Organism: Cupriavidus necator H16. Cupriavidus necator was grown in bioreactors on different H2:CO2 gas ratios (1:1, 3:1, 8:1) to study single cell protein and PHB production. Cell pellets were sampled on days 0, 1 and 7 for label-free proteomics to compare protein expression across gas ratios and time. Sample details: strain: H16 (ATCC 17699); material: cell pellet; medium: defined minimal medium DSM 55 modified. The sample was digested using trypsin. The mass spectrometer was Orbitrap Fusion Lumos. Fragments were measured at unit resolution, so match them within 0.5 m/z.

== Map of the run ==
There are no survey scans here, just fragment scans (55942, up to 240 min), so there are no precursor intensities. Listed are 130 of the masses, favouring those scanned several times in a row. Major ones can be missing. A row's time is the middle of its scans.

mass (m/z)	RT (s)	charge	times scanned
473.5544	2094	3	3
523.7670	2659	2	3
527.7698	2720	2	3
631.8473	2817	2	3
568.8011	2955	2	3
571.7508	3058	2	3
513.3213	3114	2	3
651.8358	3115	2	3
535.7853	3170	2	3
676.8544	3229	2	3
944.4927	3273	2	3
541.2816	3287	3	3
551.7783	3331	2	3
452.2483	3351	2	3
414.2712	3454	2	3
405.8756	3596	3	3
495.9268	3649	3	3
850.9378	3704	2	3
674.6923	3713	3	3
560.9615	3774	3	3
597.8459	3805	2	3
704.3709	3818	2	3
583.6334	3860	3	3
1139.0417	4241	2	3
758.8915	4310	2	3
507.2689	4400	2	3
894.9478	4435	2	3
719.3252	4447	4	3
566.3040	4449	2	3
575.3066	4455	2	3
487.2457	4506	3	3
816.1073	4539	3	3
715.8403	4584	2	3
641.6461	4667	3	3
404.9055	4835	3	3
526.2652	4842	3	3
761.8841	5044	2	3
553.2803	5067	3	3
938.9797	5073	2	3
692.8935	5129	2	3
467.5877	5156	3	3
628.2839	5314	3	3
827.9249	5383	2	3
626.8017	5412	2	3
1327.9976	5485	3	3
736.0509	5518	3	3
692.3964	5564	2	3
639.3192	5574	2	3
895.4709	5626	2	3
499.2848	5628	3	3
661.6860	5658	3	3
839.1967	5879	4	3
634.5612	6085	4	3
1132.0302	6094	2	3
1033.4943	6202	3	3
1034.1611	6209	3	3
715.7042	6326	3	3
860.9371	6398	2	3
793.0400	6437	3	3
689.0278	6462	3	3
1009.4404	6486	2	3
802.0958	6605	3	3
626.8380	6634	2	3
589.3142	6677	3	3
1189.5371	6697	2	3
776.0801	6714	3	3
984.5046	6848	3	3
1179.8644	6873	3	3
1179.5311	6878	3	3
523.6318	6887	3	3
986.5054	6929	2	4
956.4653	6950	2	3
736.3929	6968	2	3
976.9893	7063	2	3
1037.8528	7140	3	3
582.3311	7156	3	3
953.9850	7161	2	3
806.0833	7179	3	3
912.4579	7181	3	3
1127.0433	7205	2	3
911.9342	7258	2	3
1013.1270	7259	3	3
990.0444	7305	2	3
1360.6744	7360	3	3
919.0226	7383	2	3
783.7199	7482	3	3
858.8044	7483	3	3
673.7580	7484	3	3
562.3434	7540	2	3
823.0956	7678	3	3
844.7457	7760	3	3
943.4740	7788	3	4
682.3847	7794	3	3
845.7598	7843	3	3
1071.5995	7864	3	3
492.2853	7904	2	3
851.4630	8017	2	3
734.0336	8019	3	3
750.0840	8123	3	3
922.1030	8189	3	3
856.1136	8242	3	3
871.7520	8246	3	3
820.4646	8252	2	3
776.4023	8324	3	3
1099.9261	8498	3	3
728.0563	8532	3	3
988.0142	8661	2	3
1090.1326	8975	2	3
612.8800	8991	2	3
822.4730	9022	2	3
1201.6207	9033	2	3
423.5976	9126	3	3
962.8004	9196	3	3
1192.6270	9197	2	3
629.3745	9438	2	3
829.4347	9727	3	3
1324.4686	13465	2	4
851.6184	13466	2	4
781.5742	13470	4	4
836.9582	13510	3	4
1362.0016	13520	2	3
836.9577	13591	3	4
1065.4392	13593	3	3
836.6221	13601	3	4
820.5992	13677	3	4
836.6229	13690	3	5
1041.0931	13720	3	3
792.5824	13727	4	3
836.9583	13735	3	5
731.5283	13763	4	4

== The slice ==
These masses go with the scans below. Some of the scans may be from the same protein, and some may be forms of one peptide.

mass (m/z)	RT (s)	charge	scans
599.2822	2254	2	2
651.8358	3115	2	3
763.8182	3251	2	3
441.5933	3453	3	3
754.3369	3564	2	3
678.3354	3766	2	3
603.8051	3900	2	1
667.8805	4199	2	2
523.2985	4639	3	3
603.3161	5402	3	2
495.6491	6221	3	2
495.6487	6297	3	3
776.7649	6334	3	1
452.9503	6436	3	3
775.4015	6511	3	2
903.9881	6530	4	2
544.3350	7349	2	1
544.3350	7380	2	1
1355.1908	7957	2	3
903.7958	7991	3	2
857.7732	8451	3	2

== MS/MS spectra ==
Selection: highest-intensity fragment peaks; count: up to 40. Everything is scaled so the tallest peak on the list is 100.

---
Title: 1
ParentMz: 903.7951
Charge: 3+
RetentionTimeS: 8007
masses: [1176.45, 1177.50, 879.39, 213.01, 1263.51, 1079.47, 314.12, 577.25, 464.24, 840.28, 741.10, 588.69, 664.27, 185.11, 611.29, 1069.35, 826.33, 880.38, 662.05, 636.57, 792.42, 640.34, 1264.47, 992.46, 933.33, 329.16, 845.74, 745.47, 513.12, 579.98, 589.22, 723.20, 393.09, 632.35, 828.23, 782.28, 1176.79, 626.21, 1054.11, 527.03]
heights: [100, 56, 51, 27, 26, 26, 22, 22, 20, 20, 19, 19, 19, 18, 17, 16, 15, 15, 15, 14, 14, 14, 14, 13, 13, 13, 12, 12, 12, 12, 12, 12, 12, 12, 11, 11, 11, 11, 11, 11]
Peptide call: VITPAGDGEITSGTFSPSLSQSIAFAR
Conf.: 0.99
Other possibilities: n/a
Protein: Aminomethyltransferase (gcvT, Q0K5P5)
Peak assignments:
185.11: a2
213.01: b2
314.12: b3
393.09: y3
464.24: y4
577.25: y5
588.69: y11(2+)
632.35: y12(2+)
664.27: y6
792.42: y7
828.23: y16(2+)
840.28: b9
879.39: y8
880.38: y8 iso1
992.46: y9
1079.47: y10
1176.45: y11
1263.51: y12
1264.47: y12 iso1

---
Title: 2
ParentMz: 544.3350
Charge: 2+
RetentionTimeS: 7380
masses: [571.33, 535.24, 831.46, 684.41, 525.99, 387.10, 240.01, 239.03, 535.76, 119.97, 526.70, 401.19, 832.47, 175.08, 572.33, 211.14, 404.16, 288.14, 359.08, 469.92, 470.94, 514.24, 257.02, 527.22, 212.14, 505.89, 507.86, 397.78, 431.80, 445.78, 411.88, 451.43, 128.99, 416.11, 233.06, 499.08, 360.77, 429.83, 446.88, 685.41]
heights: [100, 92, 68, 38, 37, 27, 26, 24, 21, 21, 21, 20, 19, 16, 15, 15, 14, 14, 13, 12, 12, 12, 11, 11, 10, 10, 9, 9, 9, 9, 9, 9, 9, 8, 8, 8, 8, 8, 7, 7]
Peptide call: QQFLGLILR
Conf.: 0.99
Other possibilities: n/a
Protein: Aminomethyltransferase (gcvT, Q0K5P5)
Peak assignments:
119.97: imm(F)
175.08: y1
239.03: b2-18
240.01: b2-17
257.02: b2
288.14: y2
387.10: b3-17
401.19: y3
404.16: b3
499.08: b4-18
514.24: y4
535.24: precursor-18(2+)
571.33: y5
572.33: y5 iso1
684.41: y6
685.41: y6 iso1
831.46: y7
832.47: y7 iso1

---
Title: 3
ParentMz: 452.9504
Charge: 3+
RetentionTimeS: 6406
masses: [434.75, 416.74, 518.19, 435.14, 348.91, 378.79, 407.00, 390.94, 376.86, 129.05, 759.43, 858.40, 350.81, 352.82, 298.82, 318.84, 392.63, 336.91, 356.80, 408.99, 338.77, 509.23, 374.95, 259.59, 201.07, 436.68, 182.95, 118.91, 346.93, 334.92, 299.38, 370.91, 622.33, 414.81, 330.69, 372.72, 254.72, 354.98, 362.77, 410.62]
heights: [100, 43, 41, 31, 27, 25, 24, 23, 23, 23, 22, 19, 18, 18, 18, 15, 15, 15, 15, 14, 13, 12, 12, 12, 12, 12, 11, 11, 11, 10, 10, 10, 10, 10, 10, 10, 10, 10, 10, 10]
Peptide call: LNATVVKLPFVR
Conf.: 0.90
Other possibilities: n/a
Protein: Aminomethyltransferase (gcvT, Q0K5P5)
Peak assignments:
259.59: y4(2+)
518.19: y4
622.33: y11(2+)
759.43: y6
858.40: y7

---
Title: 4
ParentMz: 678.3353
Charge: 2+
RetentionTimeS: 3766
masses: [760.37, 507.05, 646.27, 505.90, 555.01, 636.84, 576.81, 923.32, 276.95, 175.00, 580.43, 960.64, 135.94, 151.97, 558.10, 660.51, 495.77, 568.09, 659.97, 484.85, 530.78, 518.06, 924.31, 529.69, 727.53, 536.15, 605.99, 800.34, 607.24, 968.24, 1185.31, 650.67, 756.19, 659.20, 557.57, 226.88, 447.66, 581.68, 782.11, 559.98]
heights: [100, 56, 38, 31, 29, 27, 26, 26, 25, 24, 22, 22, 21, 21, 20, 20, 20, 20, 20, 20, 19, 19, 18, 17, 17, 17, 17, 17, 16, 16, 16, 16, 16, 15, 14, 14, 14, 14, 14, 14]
Peptide call: VADM[+15.9949]YTTLQAAR
Conf.: 0.99
Other possibilities: n/a
Protein: Isovaleryl-CoA dehydrogenase, mitochondrial (ivd1, Q0KFA2)
Peak assignments:
135.94: imm(Y)
175.00: y1
558.10: y5
568.09: a5
659.20: y6
760.37: y7
923.32: y8
924.31: y8 iso1
1185.31: y10

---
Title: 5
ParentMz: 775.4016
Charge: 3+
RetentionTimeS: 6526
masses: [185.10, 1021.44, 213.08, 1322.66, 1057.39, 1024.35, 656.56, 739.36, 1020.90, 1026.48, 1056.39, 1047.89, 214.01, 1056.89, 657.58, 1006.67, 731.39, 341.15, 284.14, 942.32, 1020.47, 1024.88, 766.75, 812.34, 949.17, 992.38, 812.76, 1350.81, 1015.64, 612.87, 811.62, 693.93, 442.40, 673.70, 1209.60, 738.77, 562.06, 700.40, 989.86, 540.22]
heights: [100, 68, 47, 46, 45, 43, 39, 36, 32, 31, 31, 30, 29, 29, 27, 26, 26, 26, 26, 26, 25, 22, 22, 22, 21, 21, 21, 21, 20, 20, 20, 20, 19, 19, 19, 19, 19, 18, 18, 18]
Peptide call: VIAGTGSDM[+15.9949]YSSISGAIGALRGPK
Conf.: 0.90
Other possibilities: n/a
Protein: 2-methylcitrate synthase (prpC, Q937N9)
Peak assignments:
185.10: a2
213.08: b2
284.14: b3
341.15: b4
739.36: y15(2+)
811.62: y8
812.34: y16(2+)
942.32: y19(2+)
992.38: y20(2+)
1021.44: y21(2+)
1026.48: y11
1056.39: y22(2+)
1209.60: y13-17

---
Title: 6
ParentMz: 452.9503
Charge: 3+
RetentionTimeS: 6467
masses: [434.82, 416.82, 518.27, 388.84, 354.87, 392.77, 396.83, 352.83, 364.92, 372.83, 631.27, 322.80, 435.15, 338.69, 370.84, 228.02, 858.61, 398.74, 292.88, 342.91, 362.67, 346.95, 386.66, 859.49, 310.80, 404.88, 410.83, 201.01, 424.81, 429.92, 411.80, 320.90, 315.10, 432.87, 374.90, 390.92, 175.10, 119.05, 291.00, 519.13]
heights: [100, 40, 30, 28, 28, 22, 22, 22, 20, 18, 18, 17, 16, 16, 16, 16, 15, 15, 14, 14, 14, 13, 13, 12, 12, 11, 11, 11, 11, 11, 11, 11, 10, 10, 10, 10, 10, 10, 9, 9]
Peptide call: LNATVVKLPFVR
Conf.: 0.90
Other possibilities: n/a
Protein: Aminomethyltransferase (gcvT, Q0K5P5)
Peak assignments:
175.10: y1
228.02: b2
354.87: b7-18(2+)
429.92: y7(2+)
518.27: y4
519.13: y4 iso1
631.27: y5
858.61: y7

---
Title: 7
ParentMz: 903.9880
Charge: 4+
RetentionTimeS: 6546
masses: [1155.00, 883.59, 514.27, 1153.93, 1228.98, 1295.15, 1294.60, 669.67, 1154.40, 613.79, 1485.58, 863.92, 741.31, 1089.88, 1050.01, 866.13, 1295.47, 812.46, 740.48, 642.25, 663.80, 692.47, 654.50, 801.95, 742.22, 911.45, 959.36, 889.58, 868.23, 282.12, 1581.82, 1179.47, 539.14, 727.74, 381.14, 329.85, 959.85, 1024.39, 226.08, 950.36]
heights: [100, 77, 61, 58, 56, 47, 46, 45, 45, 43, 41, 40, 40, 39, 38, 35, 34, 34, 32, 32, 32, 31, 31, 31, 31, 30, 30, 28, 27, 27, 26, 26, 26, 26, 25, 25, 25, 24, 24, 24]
Peptide call: NEATGSGVTITPRREDVAPAGVQPLAIVAVQGPNAR at M+1
Conf.: 0.45
Other possibilities: NAATGSDVTITPRREDVAPAGVQPLAIVAVQGPNAR at M+1 (confidence 0.40)
The fragments do not clearly separate these candidates.
Peak assignments (first sequence):
226.08: b2-18
514.27: y5
642.25: y6
741.31: y7
812.46: y8
911.45: y9
1024.39: y10
1089.88: b22(2+)
1153.93: b23(2+)
1295.15: b26(2+)
1485.58: b30(2+)

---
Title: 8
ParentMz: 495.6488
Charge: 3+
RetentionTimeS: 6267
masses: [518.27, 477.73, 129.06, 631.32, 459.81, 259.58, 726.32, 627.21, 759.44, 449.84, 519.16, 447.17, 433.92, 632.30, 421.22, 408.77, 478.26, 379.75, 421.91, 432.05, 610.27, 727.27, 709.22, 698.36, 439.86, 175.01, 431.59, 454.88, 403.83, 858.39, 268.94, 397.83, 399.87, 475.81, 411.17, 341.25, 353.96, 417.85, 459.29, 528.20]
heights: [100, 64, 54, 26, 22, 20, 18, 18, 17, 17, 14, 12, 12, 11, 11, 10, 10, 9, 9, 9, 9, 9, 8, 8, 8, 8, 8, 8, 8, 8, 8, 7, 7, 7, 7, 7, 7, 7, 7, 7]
Against scan 3, the neutral mass is about 128.10 Da heavier. Shared peaks include scan 3's y4, y4(2+), y6 and y7.
Peptide call: KLNATVVKLPFVR
Conf.: 0.99
Other possibilities: n/a
Protein: Aminomethyltransferase (gcvT, Q0K5P5)
Peak assignments:
175.01: y1
259.58: y4(2+)
421.22: y3
518.27: y4
519.16: y4 iso1
528.20: b5
610.27: b6-17
627.21: b6
631.32: y5
632.30: y5 iso1
726.32: b7
727.27: b7 iso1
759.44: y6
858.39: y7

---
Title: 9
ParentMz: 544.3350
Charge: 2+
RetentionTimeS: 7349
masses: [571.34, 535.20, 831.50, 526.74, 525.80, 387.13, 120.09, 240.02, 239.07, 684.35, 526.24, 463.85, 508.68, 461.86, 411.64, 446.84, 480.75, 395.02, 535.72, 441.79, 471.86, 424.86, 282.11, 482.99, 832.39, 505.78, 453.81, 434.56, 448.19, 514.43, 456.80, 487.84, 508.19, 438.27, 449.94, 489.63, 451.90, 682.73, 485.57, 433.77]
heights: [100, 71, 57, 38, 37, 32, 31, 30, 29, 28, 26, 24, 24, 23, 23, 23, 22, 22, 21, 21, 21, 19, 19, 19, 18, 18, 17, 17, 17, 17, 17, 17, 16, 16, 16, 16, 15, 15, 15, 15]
The same precursor as scan 2. Recurring here: scan 2's y4, y5, y6 and y7.
Peptide call: QQFLGLILR
Conf.: 0.99
Other possibilities: n/a
Protein: Aminomethyltransferase (gcvT, Q0K5P5)
Peak assignments:
120.09: imm(F)
239.07: b2-18
240.02: b2-17
387.13: b3-17
514.43: y4
535.20: precursor-18(2+)
571.34: y5
684.35: y6
831.50: y7
832.39: y7 iso1

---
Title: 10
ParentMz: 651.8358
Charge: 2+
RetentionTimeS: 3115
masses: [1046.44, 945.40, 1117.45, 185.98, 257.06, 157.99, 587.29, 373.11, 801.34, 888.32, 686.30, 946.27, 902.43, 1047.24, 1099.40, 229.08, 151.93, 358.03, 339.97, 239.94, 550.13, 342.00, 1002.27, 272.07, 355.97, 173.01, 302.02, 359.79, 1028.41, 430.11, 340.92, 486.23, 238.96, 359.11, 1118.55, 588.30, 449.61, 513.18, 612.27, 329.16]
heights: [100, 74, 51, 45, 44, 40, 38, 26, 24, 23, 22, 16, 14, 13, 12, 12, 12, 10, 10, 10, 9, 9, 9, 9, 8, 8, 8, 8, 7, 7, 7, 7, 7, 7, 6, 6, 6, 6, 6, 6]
Peptide call: NAATGSDVTITPR
Conf.: 0.99
Other possibilities: n/a
Protein: Aminomethyltransferase (gcvT, Q0K5P5)
Peak assignments:
157.99: a2
185.98: b2
229.08: a3
238.96: b3-18
239.94: b3-17
257.06: b3
272.07: y2
339.97: b4-18
358.03: b4
373.11: y3
486.23: y4
587.29: y5
588.30: y5 iso1
686.30: y6
801.34: y7
888.32: y8
945.40: y9
946.27: y9 iso1
1028.41: y10-18
1046.44: y10
1099.40: y11-18
1117.45: y11
1118.55: y11 iso1

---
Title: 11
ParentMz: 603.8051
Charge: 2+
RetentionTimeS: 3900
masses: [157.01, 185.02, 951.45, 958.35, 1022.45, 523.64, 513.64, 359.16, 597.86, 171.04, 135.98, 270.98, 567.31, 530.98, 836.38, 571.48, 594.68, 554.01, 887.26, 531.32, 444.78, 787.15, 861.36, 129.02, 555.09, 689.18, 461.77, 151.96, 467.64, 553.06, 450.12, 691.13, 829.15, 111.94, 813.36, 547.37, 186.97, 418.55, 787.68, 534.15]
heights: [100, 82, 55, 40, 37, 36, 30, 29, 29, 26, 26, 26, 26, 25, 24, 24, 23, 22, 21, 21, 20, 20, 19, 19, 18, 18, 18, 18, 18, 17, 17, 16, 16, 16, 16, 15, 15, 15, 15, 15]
Peptide call: ALADM[+15.9949]ASGDVLK
Conf.: 0.99
Other possibilities: n/a
Protein: Predicted redox protein, regulator of disulfide-bond formation (H16_A2760, Q0K832)
Peak assignments:
129.02: y1-18
157.01: a2
185.02: b2
359.16: y3
531.32: y5
594.68: precursor-18(2+)
836.38: y8
951.45: y9
1022.45: y10

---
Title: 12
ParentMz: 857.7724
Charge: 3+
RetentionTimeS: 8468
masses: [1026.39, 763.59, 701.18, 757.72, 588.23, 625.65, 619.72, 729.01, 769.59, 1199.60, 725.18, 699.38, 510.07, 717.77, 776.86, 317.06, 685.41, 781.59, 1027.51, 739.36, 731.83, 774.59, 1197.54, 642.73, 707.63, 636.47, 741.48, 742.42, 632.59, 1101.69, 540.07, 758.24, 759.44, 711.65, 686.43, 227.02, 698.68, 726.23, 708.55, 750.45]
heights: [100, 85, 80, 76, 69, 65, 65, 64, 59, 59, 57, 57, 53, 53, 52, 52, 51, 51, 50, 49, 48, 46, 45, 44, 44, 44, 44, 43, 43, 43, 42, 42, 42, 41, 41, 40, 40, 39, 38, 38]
Peptide call: ANDTDTPTLQFVQNPDILATVAAR
Conf.: 0.60
Other possibilities: n/a
Protein: Coenzyme A biosynthesis bifunctional protein CoaBC (dfp, Q0K798), if the peptide is right
Peak assignments:
317.06: y3
588.23: y6
701.18: y7
757.72: y14(2+)
1026.39: y10
1027.51: y10 iso1

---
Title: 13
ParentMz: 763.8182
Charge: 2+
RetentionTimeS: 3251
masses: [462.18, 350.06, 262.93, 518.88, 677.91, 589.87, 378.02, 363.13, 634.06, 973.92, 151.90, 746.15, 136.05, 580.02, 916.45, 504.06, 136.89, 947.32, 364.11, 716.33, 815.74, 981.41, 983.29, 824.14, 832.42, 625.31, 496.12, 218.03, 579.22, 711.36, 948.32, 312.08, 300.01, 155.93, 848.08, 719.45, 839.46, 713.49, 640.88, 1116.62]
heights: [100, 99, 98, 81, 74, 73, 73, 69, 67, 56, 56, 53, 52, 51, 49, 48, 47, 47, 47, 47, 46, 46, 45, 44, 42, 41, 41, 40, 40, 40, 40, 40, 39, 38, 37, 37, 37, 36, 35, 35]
Peptide call: M[+15.9949]DSDDDIEQVSTR
Conf.: 0.99
Other possibilities: n/a
Protein: TetR/AcrR family transcriptional regulator (H16_A0855, Q0KDB9)
Peak assignments:
262.93: b2
350.06: b3
363.13: y3
462.18: y4
580.02: b5
719.45: y6
832.42: y7
947.32: y8

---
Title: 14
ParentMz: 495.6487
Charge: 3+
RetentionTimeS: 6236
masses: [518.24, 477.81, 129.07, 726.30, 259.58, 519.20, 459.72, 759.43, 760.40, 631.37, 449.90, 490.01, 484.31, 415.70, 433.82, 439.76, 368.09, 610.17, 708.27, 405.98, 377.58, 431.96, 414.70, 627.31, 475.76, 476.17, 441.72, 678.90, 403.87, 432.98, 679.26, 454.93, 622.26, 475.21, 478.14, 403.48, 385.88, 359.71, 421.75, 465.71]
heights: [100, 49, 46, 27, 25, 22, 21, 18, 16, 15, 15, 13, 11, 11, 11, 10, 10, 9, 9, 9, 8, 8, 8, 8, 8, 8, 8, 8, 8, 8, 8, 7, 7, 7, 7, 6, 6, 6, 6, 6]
The same precursor as scan 8. The peaks in common include scan 8's b6, b7, y4, y4(2+), y5 and y6.
Peptide call: KLNATVVKLPFVR
Conf.: 0.99
Other possibilities: n/a
Protein: Aminomethyltransferase (gcvT, Q0K5P5)
Peak assignments:
259.58: y4(2+)
377.58: y10(3+)
484.31: b9(2+)
518.24: y4
519.20: y4 iso1
622.26: y11(2+)
627.31: b6
631.37: y5
678.90: y12(2+)
726.30: b7
759.43: y6

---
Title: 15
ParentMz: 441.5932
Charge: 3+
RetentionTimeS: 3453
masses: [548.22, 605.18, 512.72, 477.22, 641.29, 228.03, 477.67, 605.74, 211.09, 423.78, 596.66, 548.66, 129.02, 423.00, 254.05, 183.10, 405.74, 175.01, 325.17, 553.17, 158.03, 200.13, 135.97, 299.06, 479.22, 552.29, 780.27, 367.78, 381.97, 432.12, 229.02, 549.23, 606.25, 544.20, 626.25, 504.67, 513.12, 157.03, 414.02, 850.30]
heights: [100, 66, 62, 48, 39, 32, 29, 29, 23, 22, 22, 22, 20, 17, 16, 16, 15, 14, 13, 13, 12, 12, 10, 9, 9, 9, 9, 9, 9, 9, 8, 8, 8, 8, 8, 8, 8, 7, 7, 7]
Peptide call: LNAAGVRPAGLGAR
Conf.: 0.99
Other possibilities: n/a
Protein: Aminomethyltransferase (gcvT, Q0K5P5)
Peak assignments:
157.03: y1-18
158.03: y1-17
175.01: y1
200.13: a2
211.09: b2-17
228.03: b2
299.06: b3
477.22: y10(2+)
512.72: y11(2+)
544.20: y6
548.22: y12(2+)
605.18: y13(2+)
641.29: y7
850.30: b9

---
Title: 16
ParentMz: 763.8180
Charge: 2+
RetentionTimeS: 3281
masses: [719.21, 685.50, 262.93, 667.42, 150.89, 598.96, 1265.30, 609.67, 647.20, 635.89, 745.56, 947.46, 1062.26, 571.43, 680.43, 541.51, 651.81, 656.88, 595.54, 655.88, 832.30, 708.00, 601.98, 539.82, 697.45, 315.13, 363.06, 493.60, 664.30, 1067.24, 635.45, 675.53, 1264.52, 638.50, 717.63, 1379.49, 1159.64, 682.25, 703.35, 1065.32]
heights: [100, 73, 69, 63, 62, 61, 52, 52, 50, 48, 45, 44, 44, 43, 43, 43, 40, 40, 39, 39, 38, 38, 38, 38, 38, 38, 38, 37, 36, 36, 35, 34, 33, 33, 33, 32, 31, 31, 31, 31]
The same precursor as scan 13. Shared peaks include scan 13's b2, y3, y6, y7 and y8.
Peptide call: M[+15.9949]DSDDDIEQVSTR
Conf.: 0.99
Other possibilities: n/a
Protein: TetR/AcrR family transcriptional regulator (H16_A0855, Q0KDB9)
Peak assignments:
262.93: b2
363.06: y3
719.21: y6
832.30: y7
947.46: y8
1062.26: y9
1065.32: b9
1264.52: y11
1379.49: y12

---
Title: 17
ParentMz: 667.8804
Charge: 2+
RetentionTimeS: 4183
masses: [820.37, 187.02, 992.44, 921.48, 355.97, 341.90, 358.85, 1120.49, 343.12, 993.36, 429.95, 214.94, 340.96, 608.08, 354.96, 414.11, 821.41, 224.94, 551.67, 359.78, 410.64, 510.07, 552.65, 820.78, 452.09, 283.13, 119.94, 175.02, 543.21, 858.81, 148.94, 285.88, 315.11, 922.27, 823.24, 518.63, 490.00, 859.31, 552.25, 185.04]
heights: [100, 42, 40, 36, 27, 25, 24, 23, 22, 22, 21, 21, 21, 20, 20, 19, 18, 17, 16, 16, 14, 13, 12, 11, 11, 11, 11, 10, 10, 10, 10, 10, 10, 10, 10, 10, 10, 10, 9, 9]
Peptide call: TLQATPLNAIHR
Conf.: 0.90
Other possibilities: n/a
Protein: Aminomethyltransferase (gcvT, Q0K5P5)
Peak assignments:
175.02: y1
187.02: a2
214.94: b2
315.11: a3
343.12: b3
410.64: y7(2+)
414.11: b4
820.37: y7
921.48: y8
992.44: y9
993.36: y9 iso1
1120.49: y10

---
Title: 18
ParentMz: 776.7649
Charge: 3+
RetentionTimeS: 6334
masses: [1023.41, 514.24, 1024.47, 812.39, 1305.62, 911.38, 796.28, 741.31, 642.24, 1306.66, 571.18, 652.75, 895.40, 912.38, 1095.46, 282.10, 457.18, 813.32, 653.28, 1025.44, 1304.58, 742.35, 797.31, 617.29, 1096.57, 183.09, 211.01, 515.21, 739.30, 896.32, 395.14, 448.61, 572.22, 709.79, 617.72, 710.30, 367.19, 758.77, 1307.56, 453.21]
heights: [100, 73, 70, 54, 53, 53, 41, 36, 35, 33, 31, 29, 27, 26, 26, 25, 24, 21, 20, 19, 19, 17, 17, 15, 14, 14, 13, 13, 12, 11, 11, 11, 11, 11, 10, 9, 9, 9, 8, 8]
Peptide call: REDVAPAGVQPLAIVAVQGPNAR
Conf.: 0.99
Other possibilities: n/a
Protein: Aminomethyltransferase (gcvT, Q0K5P5)
Peak assignments:
448.61: b9(2+)
457.18: y4
514.24: y5
515.21: y5 iso1
571.18: b5
572.22: b5 iso1
617.29: b12(2+)
642.24: y6
652.75: b13(2+)
709.79: b14(2+)
739.30: b7
741.31: y7
742.35: y7 iso1
758.77: b15(2+)
796.28: b8
797.31: b8 iso1
812.39: y8
813.32: y8 iso1
895.40: b9
896.32: b9 iso1
911.38: y9
912.38: y9 iso1
1023.41: b10
1024.47: y10
1025.44: y10 iso1
1095.46: y11
1096.57: y11 iso1
1304.58: b13
1305.62: y13
1306.66: y13 iso1

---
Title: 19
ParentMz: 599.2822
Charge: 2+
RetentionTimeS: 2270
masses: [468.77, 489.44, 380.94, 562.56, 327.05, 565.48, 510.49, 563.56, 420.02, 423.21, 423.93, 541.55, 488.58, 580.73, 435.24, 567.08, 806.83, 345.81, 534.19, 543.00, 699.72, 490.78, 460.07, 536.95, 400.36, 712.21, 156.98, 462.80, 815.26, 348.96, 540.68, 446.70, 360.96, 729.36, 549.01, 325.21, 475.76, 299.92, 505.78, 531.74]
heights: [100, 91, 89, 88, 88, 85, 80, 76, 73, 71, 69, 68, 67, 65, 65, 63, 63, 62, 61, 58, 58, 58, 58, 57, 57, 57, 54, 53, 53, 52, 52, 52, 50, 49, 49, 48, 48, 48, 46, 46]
Peptide call: unassigned

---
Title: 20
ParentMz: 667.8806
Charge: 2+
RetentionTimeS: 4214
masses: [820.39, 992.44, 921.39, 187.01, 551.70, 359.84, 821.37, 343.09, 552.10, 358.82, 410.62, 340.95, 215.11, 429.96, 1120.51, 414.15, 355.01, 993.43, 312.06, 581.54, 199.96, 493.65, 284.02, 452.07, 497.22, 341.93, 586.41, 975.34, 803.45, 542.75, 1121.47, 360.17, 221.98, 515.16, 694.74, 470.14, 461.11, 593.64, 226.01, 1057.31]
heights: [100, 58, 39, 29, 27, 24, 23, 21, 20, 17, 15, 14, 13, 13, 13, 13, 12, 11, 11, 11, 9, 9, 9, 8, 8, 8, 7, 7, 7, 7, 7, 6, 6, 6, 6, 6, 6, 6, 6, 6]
The same precursor as scan 17. Shared peaks include scan 17's b2, b3, b4, y7, y7(2+), y8, y9 and y10.
Peptide call: TLQATPLNAIHR
Conf.: 0.90
Other possibilities: n/a
Protein: Aminomethyltransferase (gcvT, Q0K5P5)
Peak assignments:
187.01: a2
215.11: b2
312.06: y2
343.09: b3
410.62: y7(2+)
414.15: b4
461.11: y8(2+)
497.22: b5-18
515.16: b5
551.70: y10-18(2+)
803.45: y7-17
820.39: y7
921.39: y8
975.34: y9-17
992.44: y9
993.43: y9 iso1
1120.51: y10
1121.47: y10 iso1

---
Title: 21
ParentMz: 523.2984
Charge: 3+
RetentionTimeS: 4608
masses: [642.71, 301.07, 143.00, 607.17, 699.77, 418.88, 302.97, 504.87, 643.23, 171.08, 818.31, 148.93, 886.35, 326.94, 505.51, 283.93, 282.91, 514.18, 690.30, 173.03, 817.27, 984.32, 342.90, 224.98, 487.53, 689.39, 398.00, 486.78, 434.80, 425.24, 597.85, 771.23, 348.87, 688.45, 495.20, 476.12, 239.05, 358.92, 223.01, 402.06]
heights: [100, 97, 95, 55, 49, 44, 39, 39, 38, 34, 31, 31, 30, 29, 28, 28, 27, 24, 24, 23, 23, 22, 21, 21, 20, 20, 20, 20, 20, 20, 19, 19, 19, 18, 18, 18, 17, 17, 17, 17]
Peptide call: GLLANNVDKLQTPGK
Conf.: 0.99
Other possibilities: n/a
Protein: Aminomethyltransferase (gcvT, Q0K5P5)
Peak assignments:
143.00: a2
171.08: b2
301.07: y3
402.06: y4
434.80: y8-18(2+)
607.17: y11(2+)
642.71: y12(2+)
643.23: y6
690.30: y13-18(2+)
699.77: y13(2+)
771.23: y7
886.35: y8

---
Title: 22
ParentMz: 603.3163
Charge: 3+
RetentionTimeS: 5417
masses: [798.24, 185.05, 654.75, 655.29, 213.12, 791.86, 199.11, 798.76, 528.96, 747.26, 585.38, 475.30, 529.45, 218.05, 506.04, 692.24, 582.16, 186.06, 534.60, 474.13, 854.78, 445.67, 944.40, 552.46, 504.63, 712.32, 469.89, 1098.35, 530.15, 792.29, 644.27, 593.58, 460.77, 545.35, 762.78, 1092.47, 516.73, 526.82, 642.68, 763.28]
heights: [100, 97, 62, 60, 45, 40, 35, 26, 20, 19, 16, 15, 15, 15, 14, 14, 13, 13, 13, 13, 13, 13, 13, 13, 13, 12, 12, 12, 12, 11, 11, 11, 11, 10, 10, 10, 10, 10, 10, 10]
Peptide call: VLATDPGATRDFQAFAK
Conf.: 0.90
Other possibilities: n/a
Protein: Predicted redox protein, regulator of disulfide-bond formation (H16_A2760, Q0K832)
Peak assignments:
185.05: a2
213.12: b2
218.05: y2
475.30: y13(3+)
654.75: y12(2+)
712.32: y13(2+)
762.78: y14(2+)
798.24: y15(2+)
854.78: y16(2+)

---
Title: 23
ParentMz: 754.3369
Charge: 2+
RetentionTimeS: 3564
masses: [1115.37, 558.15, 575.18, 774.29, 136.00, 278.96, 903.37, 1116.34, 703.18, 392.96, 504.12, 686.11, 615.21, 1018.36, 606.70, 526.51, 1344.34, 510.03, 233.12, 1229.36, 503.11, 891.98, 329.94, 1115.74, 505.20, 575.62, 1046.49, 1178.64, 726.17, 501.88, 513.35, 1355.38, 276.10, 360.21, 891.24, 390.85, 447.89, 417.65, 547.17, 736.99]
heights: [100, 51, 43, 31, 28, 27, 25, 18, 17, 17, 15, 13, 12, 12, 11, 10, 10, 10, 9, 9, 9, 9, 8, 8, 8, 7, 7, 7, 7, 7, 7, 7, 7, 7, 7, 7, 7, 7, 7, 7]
Peptide call: YDNPDEAQADITR
Conf.: 0.99
Other possibilities: n/a
Protein: 2-methylcitrate synthase (prpC, Q937N9)
Peak assignments:
276.10: y2
278.96: b2
392.96: b3
504.12: y4
510.03: y9(2+)
558.15: y10(2+) or y5-17
575.18: y5
615.21: y11(2+)
686.11: y6-17
703.18: y6
774.29: y7
903.37: y8
1018.36: y9
1115.37: y10
1229.36: y11
1344.34: y12

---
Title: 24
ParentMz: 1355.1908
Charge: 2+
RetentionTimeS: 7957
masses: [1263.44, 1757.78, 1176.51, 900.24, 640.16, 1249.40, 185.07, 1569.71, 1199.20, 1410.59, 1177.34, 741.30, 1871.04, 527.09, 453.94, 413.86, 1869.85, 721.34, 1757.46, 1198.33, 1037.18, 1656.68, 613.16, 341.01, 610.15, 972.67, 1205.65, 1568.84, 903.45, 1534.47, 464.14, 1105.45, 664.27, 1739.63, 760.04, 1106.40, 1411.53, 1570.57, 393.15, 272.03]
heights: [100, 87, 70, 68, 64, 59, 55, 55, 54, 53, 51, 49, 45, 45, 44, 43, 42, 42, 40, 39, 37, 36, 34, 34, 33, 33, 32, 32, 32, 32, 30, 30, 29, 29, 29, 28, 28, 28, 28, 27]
Same neutral mass as scan 1, at another charge. Recurring here: that scan's y4, y6, y11 and y12.
Peptide call: VITPAGDGEITSGTFSPSLSQSIAFAR
Conf.: 0.90
Other possibilities: n/a
Protein: Aminomethyltransferase (gcvT, Q0K5P5)
Peak assignments:
185.07: a2
393.15: y3 or b4-18
464.14: y4
664.27: y6
1105.45: y22-18(2+)
1176.51: y11
1177.34: y11 iso1
1198.33: b13 or y24(2+)
1249.40: y25(2+)
1263.44: y12
1410.59: y13
1411.53: y13 iso1
1568.84: y15
1739.63: y17-17
1869.85: y18
1871.04: y18 iso1

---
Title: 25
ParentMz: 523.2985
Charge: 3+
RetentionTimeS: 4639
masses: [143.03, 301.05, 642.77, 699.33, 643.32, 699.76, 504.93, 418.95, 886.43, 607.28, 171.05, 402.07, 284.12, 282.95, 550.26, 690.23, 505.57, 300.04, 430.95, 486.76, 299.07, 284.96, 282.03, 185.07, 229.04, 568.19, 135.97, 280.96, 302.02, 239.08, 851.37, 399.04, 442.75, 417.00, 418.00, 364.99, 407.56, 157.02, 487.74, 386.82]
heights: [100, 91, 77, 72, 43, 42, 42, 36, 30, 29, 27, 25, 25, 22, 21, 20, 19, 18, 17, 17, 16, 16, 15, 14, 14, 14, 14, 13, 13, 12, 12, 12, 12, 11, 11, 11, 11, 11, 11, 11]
The same precursor as scan 21. Shared peaks include scan 21's b2, y3, y4, y6, y8, y11(2+), y12(2+) and y13(2+).
Peptide call: GLLANNVDKLQTPGK
Conf.: 0.99
Other possibilities: n/a
Protein: Aminomethyltransferase (gcvT, Q0K5P5)
Peak assignments:
143.03: a2
171.05: b2
284.12: b3
301.05: y3
402.07: y4
550.26: y10(2+)
607.28: y11(2+)
642.77: y12(2+)
643.32: y6
699.33: y13(2+)
886.43: y8

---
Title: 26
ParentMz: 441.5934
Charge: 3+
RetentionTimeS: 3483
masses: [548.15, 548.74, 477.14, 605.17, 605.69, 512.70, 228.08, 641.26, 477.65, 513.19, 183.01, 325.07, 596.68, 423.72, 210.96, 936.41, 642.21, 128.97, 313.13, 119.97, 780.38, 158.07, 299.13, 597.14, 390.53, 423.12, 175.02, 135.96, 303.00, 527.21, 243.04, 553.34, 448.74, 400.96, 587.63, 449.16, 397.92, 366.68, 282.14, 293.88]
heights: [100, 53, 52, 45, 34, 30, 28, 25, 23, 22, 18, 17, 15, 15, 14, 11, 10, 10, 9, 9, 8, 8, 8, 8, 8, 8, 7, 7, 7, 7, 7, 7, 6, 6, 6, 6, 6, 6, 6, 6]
Same precursor as scan 15. The peaks in common include scan 15's b2, b3, y1, y7, y10(2+), y11(2+), y12(2+) and y13(2+).
Peptide call: LNAAGVRPAGLGAR
Conf.: 0.99
Other possibilities: n/a
Protein: Aminomethyltransferase (gcvT, Q0K5P5)
Peak assignments:
158.07: y1-17
175.02: y1
210.96: b2-17
228.08: b2
282.14: b3-17
299.13: b3
303.00: y3
448.74: y9(2+)
477.14: y10(2+)
512.70: y11(2+)
527.21: y6-17
548.15: y12(2+)
605.17: y13(2+)
641.26: y7
642.21: y7 iso1
780.38: y8-17
936.41: y10-17

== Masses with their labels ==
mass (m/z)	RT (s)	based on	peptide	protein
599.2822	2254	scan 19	not assigned	-
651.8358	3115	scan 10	NAATGSDVTITPR	gcvT
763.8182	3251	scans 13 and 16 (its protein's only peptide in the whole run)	M[+15.9949]DSDDDIEQVSTR	TetR/AcrR family transcriptional regulator (Q0KDB9) (rests on one peptide)
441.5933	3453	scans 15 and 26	LNAAGVRPAGLGAR	gcvT
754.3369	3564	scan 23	YDNPDEAQADITR	prpC
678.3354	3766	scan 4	VADM[+15.9949]YTTLQAAR	ivd1
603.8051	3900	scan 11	ALADM[+15.9949]ASGDVLK	Predicted redox protein, regulator of disulfide-bond formation (Q0K832)
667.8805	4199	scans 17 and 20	TLQATPLNAIHR	gcvT
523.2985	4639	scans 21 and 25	GLLANNVDKLQTPGK	gcvT
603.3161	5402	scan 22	VLATDPGATRDFQAFAK	Predicted redox protein, regulator of disulfide-bond formation (Q0K832)
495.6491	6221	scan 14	KLNATVVKLPFVR	gcvT
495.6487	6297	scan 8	KLNATVVKLPFVR	gcvT
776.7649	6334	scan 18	REDVAPAGVQPLAIVAVQGPNAR	gcvT
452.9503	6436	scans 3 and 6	LNATVVKLPFVR	gcvT
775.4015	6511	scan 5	VIAGTGSDM[+15.9949]YSSISGAIGALRGPK	prpC
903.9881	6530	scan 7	NEATGSGVTITPRREDVAPAGVQPLAIVAVQGPNAR at M+1 (only a guess)	-
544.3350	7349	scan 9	QQFLGLILR	gcvT
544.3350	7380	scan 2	QQFLGLILR	gcvT
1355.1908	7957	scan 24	VITPAGDGEITSGTFSPSLSQSIAFAR	gcvT
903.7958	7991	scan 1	VITPAGDGEITSGTFSPSLSQSIAFAR	gcvT
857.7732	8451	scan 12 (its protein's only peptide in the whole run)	ANDTDTPTLQFVQNPDILATVAAR (uncertain)	dfp, if the peptide is right (rests on one peptide)

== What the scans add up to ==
- Scans 1, 2, 3, 6, 8, 9, 10, 14, 15, 17, 18, 20, 21, 24, 25 and 26: 9 peptides of Aminomethyltransferase (gcvT, Q0K5P5). These scans cover residues 2-13, 69-83, 130-165, 226-239, 291-299, 311-337 and 356-368 of its 375 residues.
- Scans 5 and 23: 2 peptides of 2-methylcitrate synthase (prpC, Q937N9). These scans cover residues 207-230 and 245-257 of its 385 residues.
- Scans 11 and 22: 2 peptides of Predicted redox protein, regulator of disulfide-bond formation (H16_A2760, Q0K832). These scans cover residues 24-52 of its 75 residues.